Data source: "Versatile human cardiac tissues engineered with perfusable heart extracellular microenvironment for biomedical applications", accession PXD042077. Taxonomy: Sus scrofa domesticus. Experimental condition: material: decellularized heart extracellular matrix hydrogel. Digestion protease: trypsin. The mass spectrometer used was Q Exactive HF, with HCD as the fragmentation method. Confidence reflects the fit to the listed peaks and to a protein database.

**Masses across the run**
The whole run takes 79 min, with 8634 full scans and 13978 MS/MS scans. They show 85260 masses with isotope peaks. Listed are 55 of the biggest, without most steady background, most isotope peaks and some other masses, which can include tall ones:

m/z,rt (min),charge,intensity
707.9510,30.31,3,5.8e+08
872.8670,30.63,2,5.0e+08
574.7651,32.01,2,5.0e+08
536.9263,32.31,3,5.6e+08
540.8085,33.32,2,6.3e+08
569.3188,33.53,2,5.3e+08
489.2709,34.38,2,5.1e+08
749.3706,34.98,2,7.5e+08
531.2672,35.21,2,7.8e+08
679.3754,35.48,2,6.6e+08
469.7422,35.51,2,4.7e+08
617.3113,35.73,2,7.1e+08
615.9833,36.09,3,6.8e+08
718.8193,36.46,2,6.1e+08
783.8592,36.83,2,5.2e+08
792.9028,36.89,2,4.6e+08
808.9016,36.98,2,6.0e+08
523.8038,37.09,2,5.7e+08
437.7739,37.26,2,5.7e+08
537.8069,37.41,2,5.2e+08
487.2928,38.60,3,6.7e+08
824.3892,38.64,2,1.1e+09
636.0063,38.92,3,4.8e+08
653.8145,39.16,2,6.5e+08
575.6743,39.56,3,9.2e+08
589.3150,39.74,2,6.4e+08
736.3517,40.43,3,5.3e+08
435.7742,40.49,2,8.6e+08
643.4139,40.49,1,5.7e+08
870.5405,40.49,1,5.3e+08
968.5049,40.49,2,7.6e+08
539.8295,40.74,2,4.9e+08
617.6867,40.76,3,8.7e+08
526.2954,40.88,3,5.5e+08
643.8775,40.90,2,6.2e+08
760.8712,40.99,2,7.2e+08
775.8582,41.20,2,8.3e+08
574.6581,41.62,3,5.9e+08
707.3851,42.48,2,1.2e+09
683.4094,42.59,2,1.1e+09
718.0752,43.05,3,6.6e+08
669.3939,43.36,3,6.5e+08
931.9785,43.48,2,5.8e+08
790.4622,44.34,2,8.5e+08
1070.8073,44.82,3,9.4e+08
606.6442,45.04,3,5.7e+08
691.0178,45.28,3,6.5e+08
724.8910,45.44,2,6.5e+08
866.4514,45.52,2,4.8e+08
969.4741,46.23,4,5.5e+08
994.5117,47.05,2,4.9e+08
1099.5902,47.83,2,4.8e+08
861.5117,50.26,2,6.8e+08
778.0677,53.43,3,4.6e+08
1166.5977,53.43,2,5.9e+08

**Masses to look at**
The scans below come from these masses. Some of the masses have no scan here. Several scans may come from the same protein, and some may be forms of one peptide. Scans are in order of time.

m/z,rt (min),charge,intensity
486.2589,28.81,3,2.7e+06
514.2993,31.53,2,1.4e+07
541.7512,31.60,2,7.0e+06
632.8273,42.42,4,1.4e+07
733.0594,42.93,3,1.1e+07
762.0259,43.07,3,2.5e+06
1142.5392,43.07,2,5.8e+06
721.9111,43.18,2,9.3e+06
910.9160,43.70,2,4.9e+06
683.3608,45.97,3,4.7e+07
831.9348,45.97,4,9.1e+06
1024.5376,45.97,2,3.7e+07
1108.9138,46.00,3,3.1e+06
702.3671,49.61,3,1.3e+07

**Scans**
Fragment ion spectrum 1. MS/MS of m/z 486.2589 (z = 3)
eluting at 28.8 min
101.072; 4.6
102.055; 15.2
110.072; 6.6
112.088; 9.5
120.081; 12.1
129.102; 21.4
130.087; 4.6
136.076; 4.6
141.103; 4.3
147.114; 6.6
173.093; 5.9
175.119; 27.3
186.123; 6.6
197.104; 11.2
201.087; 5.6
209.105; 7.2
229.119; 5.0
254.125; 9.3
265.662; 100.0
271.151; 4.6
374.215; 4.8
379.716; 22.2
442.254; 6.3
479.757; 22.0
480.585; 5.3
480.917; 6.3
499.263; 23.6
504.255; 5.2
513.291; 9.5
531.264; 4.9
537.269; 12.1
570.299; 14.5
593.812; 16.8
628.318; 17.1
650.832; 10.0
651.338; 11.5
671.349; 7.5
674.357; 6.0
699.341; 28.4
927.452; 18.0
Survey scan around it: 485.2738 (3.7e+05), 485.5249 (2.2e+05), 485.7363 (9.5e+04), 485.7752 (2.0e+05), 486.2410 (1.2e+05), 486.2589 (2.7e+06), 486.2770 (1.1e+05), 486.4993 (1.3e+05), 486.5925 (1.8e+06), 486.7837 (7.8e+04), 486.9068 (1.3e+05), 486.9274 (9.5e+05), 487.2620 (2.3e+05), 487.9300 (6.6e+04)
Best match: [+57.0215]-GRLDAELDAQRR
How sure: 0.70
What each peak is: immonium Q (101.072), immonium E (102.055), immonium R-NH3 (112.088), internal AE-CO (173.093), y1 (175.119), internal AE (201.087), internal LD (229.119), b2-NH3 (254.125), y4²⁺ (265.662), b2 (271.151), y6²⁺ (379.716), y3-NH3 (442.254), y8²⁺ (479.757), precursor-NH3³⁺ (480.585), precursor-NH3³⁺+i (480.917), b4 (499.263), y4-NH3 (513.291), y9²⁺ (537.269), b5 (570.299), y10²⁺ (593.812), y5-NH3 (628.318), a6 (671.349), b6 (699.341), b8 (927.452)

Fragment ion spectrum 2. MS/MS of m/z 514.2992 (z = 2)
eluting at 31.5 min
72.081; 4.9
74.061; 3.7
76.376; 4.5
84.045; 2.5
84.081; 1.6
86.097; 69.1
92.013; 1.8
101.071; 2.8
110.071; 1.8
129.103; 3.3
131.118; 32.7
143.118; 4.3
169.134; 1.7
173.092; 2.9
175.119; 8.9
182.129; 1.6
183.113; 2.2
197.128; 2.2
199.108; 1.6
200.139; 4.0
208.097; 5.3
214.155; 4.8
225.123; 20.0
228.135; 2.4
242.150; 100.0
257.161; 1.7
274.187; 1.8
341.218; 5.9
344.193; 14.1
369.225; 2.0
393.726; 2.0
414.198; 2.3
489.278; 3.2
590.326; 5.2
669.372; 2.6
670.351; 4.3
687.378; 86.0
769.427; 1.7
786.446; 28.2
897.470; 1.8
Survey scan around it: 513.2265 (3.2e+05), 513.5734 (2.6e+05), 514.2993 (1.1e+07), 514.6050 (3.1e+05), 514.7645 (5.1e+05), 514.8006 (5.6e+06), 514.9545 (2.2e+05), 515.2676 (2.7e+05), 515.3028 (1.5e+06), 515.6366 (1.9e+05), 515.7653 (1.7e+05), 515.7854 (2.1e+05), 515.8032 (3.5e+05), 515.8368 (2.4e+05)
Best match: LQVPTSQVR
How sure: 0.99
What each peak is: immonium V (72.081), immonium T (74.061), immonium Q-NH3 (84.045), immonium L/I (86.097), immonium Q (101.071), internal VP-CO (169.134), y1 (175.119), internal VP (197.128), internal PT (199.108), internal QV-CO (200.139), a2 (214.155), b2-NH3 (225.123), internal QV (228.135), b2 (242.150), y2-NH3 (257.161), y2 (274.187), b3 (341.218), y6²⁺ (344.193), y7²⁺ (393.726), internal PTSQ (414.198), y4 (489.278), y5 (590.326), y6-H2O (669.372), y6-NH3 (670.351), y6 (687.378), y7-NH3 (769.427), y7 (786.446), y8-NH3 (897.470)

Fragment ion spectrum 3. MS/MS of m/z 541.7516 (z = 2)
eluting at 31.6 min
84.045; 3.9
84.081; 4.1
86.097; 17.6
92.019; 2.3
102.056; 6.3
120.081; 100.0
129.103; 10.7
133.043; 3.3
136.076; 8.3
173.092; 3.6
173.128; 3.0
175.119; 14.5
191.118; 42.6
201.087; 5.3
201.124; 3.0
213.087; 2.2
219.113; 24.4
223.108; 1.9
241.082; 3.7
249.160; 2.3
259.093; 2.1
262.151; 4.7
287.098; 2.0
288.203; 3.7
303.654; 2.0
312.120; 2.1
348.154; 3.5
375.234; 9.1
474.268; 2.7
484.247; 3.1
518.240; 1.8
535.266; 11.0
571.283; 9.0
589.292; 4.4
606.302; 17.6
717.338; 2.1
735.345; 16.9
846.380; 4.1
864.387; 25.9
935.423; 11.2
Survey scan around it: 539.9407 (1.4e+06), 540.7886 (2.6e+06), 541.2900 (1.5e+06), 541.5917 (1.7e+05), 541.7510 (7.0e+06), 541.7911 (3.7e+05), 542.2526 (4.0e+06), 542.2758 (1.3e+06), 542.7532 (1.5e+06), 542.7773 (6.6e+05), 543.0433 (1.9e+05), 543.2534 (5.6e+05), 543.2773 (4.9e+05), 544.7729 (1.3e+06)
Best match: FAEEAC[+57.0215]SLR
How sure: 0.99
What each peak is: immonium E-H2O (84.045), immonium L/I (86.097), immonium E (102.056), immonium F (120.081), immonium C(cam) (133.043), internal AE-CO (173.092), internal SL-CO (173.128), y1 (175.119), a2 (191.118), internal AE (201.087), internal SL (201.124), b2 (219.113), internal EE-H2O (241.082), internal EE (259.093), y2 (288.203), y5²⁺ (303.654), b3 (348.154), y3 (375.234), y4-NH3 (518.240), y4 (535.266), y5 (606.302), y6-H2O (717.338), y6 (735.345), y7-H2O (846.380), y7 (864.387), y8 (935.423)

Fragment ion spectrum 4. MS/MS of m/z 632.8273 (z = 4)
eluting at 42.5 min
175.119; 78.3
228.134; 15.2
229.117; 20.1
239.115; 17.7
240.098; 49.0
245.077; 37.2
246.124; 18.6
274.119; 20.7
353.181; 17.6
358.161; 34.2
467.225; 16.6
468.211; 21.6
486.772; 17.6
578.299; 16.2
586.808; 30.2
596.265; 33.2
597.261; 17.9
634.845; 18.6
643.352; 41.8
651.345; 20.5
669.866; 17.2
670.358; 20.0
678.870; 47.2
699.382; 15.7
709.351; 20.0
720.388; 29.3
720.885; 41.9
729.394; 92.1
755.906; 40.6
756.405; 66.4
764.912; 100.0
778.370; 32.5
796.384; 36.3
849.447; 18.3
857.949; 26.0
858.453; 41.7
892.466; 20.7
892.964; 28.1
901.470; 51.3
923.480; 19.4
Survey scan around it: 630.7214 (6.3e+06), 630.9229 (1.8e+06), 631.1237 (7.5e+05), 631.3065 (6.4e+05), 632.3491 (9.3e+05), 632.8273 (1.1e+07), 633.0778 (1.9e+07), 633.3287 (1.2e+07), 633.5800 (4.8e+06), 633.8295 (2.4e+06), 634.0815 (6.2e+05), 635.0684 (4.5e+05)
Best match: QQLDELSWATALAEGERDALRR
How sure: 0.90
What each peak is: y1 (175.119), internal LD (229.117), b2-H2O (239.115), b2-NH3 (240.098), internal DE (245.077), internal SW-CO (246.124), internal SW (274.119), b3-NH3 (353.181), internal LDE (358.161), b4-H2O (467.225), b4-NH3 (468.211), y8²⁺ (486.772), y10-NH3²⁺ (578.299), y10²⁺ (586.808), b5-H2O (596.265), y11-NH3²⁺ (634.845), y11²⁺ (643.352), y12-H2O²⁺ (669.866), y12-NH3²⁺ (670.358), y12²⁺ (678.870), b6-H2O (709.351), y13-H2O²⁺ (720.388), y13-NH3²⁺ (720.885), y13²⁺ (729.394), y14-H2O²⁺ (755.906), y14-NH3²⁺ (756.405), y14²⁺ (764.912), b7-H2O (796.384), y15-NH3²⁺ (849.447), y15²⁺ (857.949), y15²⁺+i (858.453), y16-H2O²⁺ (892.466), y16-H2O²⁺+i (892.964), y16²⁺ (901.470)

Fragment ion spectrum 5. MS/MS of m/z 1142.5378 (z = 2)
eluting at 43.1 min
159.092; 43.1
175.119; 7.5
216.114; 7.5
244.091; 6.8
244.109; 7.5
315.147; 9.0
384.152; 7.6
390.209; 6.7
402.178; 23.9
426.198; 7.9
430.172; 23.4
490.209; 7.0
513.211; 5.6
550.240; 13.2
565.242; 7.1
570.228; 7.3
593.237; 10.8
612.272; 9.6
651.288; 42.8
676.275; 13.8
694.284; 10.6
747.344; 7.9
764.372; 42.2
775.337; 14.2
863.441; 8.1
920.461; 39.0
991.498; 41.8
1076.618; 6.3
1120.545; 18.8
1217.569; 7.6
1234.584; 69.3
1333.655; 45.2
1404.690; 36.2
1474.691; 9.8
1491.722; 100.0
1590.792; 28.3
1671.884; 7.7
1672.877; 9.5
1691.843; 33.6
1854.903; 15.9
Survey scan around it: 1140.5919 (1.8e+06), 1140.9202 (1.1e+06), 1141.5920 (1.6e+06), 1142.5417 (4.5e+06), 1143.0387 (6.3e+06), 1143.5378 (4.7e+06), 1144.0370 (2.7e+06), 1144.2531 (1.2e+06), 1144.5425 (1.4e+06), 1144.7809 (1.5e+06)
Best match: DAGWYTVSAVNEAGVITC[+57.0215]NTR
How sure: 0.99
What each peak is: immonium W (159.092), y1 (175.119), internal GW-CO (216.114), b3 (244.091), internal GW (244.109), internal AGW (315.147), y3 (390.209), a4 (402.178), b4 (430.172), y4 (550.240), a5 (565.242), b5 (593.237), y5 (651.288), b6-H2O (676.275), b6 (694.284), y6-NH3 (747.344), y6 (764.372), b7-H2O (775.337), y7 (863.441), y8 (920.461), y9 (991.498), y10 (1120.545), y11-NH3 (1217.569), y11 (1234.584), y12 (1333.655), y13 (1404.690), y14-NH3 (1474.691), y14 (1491.722), y15 (1590.792), y16 (1691.843), y17 (1854.903)

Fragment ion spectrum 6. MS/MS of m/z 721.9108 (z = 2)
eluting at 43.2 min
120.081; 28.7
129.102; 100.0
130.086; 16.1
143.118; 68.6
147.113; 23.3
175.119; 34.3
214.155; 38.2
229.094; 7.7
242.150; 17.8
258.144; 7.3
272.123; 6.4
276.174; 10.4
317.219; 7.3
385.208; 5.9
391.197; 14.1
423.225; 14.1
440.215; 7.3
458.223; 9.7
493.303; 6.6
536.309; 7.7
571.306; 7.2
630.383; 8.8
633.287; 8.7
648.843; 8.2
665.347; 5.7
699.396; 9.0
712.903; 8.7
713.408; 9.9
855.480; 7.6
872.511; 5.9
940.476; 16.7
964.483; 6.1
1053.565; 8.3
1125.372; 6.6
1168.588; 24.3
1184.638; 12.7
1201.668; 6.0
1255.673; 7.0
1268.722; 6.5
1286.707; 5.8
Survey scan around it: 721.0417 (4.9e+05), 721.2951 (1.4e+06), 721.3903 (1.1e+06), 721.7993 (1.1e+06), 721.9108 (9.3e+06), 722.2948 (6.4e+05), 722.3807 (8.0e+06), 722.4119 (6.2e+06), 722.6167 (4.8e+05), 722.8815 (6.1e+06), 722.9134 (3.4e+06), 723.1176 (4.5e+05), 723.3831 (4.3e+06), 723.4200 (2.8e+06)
Best match: [+57.0215]-LASELLEWIRR
How sure: 0.75
What each peak is: a1 (143.118), y1 (175.119), a2 (214.155), b2 (242.150), b4-H2O (440.215), b4 (458.223), y7²⁺ (493.303), b5 (571.306), y4 (630.383), precursor-H2O²⁺ (712.903), precursor-H2O²⁺+i (713.408), y6-NH3 (855.480), y6 (872.511), y9-NH3 (1184.638), y9 (1201.668), y10-NH3 (1255.673)

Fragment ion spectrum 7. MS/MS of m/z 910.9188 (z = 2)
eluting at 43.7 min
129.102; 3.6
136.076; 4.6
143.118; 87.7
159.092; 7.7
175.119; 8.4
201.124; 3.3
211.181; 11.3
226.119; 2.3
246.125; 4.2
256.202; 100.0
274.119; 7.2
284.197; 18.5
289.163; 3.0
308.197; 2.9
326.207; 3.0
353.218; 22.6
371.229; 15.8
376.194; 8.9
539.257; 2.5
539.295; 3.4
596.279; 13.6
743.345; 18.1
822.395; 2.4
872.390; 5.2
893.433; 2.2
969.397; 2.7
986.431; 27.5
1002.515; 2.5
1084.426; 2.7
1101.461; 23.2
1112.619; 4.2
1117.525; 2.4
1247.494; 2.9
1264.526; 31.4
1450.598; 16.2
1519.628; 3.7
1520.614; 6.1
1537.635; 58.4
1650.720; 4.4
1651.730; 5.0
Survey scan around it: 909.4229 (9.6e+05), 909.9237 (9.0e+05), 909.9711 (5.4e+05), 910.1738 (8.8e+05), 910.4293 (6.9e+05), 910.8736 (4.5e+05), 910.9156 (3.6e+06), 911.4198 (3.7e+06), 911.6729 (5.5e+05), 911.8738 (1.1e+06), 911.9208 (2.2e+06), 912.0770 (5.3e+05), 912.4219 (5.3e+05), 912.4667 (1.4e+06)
Best match: [+57.0215]-LISWYDNEFGYSNR
How sure: 0.75
What each peak is: immonium Y (136.076), a1 (143.118), immonium W (159.092), y1 (175.119), internal IS (201.124), internal SW-CO (246.125), a2 (256.202), internal SW (274.119), b2 (284.197), y2 (289.163), b3-H2O (353.218), b3 (371.229), y3 (376.194), y4 (539.257), b4-H2O (539.295), y5 (596.279), y6 (743.345), y7 (872.390), y8-NH3 (969.397), y8 (986.431), y9-NH3 (1084.426), y9 (1101.461), y10-NH3 (1247.494), y10 (1264.526), y11 (1450.598), y12-H2O (1519.628), y12-NH3 (1520.614), y12 (1537.635), y13 (1650.720), y13+i (1651.730)

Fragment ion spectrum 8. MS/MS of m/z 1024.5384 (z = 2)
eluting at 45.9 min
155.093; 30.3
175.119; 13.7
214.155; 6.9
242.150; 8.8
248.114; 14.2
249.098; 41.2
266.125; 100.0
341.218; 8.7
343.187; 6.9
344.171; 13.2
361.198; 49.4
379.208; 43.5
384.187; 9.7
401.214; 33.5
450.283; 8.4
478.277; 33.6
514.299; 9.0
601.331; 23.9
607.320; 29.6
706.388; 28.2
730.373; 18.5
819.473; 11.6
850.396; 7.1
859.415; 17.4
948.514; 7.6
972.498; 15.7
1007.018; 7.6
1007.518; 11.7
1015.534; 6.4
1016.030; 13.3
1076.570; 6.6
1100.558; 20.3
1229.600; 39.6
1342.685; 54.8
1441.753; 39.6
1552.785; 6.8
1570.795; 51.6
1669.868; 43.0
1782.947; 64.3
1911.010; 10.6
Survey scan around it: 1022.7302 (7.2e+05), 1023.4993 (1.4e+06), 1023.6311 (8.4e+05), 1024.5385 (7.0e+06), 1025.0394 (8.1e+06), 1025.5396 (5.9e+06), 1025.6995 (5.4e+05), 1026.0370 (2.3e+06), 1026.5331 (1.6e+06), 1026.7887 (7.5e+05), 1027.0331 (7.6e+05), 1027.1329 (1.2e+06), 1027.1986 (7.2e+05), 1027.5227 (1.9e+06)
Best match: HQLVEVIEQLEESLPER
How sure: 0.99
What each peak is: y1 (175.119), internal QL-CO (214.155), internal QL (242.150), b2-H2O (248.114), b2-NH3 (249.098), b2 (266.125), internal QLV (341.218), b3-H2O (361.198), b3 (379.208), y3-NH3 (384.187), y3 (401.214), a4 (450.283), b4 (478.277), y4 (514.299), y5 (601.331), b5 (607.320), b6 (706.388), y6 (730.373), b7 (819.473), y7 (859.415), b8 (948.514), y8 (972.498), precursor-H2O²⁺ (1015.534), precursor-NH3²⁺ (1016.030), b9 (1076.570), y9 (1100.558), y10 (1229.600), y11 (1342.685), y12 (1441.753), y13-H2O (1552.785), y13 (1570.795), y14 (1669.868), y15 (1782.947), y16 (1911.010)

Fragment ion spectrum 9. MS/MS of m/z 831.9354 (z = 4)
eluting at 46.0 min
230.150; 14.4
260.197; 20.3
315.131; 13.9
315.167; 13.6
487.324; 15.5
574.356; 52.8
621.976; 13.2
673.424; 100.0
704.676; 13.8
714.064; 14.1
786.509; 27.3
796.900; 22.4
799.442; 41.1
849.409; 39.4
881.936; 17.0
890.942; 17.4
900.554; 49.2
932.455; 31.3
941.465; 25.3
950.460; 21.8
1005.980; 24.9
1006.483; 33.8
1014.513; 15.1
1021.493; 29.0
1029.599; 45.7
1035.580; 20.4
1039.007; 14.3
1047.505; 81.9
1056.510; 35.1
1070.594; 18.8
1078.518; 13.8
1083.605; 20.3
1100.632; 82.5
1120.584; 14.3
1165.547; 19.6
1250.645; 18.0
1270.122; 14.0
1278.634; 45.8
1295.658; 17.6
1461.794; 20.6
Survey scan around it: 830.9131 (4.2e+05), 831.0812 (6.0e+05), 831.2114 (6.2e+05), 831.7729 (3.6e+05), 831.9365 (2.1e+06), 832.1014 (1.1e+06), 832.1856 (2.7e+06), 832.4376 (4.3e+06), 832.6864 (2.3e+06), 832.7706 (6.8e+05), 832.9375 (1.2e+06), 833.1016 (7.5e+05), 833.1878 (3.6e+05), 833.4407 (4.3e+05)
Best match: FRLETSDTAGSLKADSTTETIAENIVSNILK
How sure: 0.99
What each peak is: y2 (260.197), internal AEN (315.131), internal KAD (315.167), y4 (487.324), y5 (574.356), y6 (673.424), b20³⁺ (704.676), y7 (786.509), b15²⁺ (796.900), b7 (849.409), b17-H2O²⁺ (881.936), b17²⁺ (890.942), y8 (900.554), b8-H2O (932.455), b18²⁺ (941.465), b8 (950.460), b19²⁺ (1005.980), b19²⁺+i (1006.483), b9 (1021.493), y9 (1029.599), b20-H2O²⁺ (1047.505), b20²⁺ (1056.510), b10 (1078.518), y10-NH3 (1083.605), y10 (1100.632), b11 (1165.547), a12 (1250.645), b24²⁺ (1270.122), b12 (1278.634)

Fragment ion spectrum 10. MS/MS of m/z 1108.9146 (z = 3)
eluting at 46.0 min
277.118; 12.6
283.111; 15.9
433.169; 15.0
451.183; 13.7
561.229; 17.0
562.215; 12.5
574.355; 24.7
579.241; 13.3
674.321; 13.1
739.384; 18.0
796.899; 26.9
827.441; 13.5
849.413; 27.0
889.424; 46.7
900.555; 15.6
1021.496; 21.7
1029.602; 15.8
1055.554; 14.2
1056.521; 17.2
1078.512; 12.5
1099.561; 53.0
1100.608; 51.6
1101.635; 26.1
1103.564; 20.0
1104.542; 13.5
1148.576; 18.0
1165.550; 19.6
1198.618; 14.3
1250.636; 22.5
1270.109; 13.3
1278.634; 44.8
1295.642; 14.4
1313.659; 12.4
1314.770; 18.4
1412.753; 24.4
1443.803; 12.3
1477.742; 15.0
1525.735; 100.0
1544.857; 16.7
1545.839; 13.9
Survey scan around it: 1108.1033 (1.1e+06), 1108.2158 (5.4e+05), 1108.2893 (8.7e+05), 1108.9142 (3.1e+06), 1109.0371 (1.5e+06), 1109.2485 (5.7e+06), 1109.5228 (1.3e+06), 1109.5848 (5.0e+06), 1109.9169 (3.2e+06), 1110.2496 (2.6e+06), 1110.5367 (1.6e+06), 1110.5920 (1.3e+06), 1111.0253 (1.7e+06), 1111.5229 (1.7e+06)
Same neutral mass as scan 9, at another charge and at about the same time. Shared peaks include scan 9's b11, b12, b15²⁺, b20²⁺, b24²⁺, y5, y8 and y9.
Best match: FRLETSDTAGSLKADSTTETIAENIVSNILK
How sure: 0.99
What each peak is: y5 (574.355), b14²⁺ (739.384), b15²⁺ (796.899), b7 (849.413), y8 (900.555), b9 (1021.496), y9 (1029.602), b20²⁺ (1056.521), b10 (1078.512), b21-NH3²⁺ (1104.542), b22²⁺ (1148.576), b11 (1165.550), a12 (1250.636), b24²⁺ (1270.109), b12 (1278.634), y12 (1314.770), y13 (1443.803), b14 (1477.742), y14 (1544.857)

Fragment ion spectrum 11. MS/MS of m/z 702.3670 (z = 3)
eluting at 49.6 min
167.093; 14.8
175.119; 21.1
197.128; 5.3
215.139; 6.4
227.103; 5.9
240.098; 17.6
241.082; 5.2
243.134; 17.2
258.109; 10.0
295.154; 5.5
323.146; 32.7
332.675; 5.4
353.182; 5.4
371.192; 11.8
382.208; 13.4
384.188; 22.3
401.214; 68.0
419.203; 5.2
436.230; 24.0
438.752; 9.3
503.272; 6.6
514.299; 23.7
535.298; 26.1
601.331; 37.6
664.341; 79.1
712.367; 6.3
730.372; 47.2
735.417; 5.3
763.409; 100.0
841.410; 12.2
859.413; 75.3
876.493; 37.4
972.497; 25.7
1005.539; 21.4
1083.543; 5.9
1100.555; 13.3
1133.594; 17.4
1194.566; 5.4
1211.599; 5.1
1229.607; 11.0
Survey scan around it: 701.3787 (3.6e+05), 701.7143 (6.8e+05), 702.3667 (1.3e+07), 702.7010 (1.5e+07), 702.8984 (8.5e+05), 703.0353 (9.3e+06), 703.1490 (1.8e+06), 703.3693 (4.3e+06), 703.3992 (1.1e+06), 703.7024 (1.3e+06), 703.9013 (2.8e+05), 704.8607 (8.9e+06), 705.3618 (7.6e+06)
Best match: [+57.0215]-HQLVEVIEQLEESLPER
How sure: 0.40
Runners-up: H[+57.0215]QLVEVIEQLEESLPER 0.30
Same sequence; the site is what is uncertain.
What each peak is (first sequence): a1 (167.093), y1 (175.119), internal IE-CO (215.139), internal PE (227.103), internal EQ-H2O (240.098), internal IE (243.134), internal EQ (258.109), a2 (295.154), b2 (323.146), b5²⁺ (332.675), internal IEQ-H2O (353.182), internal IEQ (371.192), b6²⁺ (382.208), y3-NH3 (384.188), y3 (401.214), b3-NH3 (419.203), b3 (436.230), b7²⁺ (438.752), b8²⁺ (503.272), y4 (514.299), b4 (535.298), y5 (601.331), b5 (664.341), y6-H2O (712.367), y6 (730.372), a6 (735.417), b6 (763.409), y7-H2O (841.410), y7 (859.413), b7 (876.493), y8 (972.497), b8 (1005.539), y9 (1100.555), b9 (1133.594), y10-H2O (1211.599), y10 (1229.607)

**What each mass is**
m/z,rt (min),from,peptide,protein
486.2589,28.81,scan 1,[+57.0215]-GRLDAELDAQRR (uncertain),"IF rod domain-containing protein (A0A8D1IC22), if the peptide is right"
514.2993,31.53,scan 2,LQVPTSQVR,MYOT
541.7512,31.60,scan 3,FAEEAC[+57.0215]SLR,IF rod domain-containing protein (A0A8D1IC22)
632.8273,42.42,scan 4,QQLDELSWATALAEGERDALRR,IF rod domain-containing protein (A0A8D1IC22)
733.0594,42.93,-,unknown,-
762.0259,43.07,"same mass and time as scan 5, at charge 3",DAGWYTVSAVNEAGVITC[+57.0215]NTR,MYOT
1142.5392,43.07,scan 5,DAGWYTVSAVNEAGVITC[+57.0215]NTR,MYOT
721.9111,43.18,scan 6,[+57.0215]-LASELLEWIRR (uncertain),"ACTN2, if the peptide is right"
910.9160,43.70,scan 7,[+57.0215]-LISWYDNEFGYSNR (uncertain),"GAPDH, if the peptide is right"
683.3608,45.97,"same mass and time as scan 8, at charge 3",HQLVEVIEQLEESLPER,IF rod domain-containing protein (A0A8D1IC22)
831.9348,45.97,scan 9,FRLETSDTAGSLKADSTTETIAENIVSNILK,IF rod domain-containing protein (A0A8D1IC22)
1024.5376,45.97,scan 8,HQLVEVIEQLEESLPER,IF rod domain-containing protein (A0A8D1IC22)
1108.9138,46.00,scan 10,FRLETSDTAGSLKADSTTETIAENIVSNILK,IF rod domain-containing protein (A0A8D1IC22)
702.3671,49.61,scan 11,[+57.0215]-HQLVEVIEQLEESLPER (only a guess),"IF rod domain-containing protein (A0A8D1IC22), if the peptide is right"

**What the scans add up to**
- Scans 2 and 5: 2 peptides of Myotilin (MYOT, A0A8D1LJR6). These scans cover residues 358-366 and 555-575 of its 636 residues.
- Scans 3, 4, 8, 9 and 10: 4 peptides of IF rod domain-containing protein (A0A8D1IC22). These scans cover residues 60-90, 608-638 and 938-954 of its 1561 residues. Scans 1 and 11 may belong here too.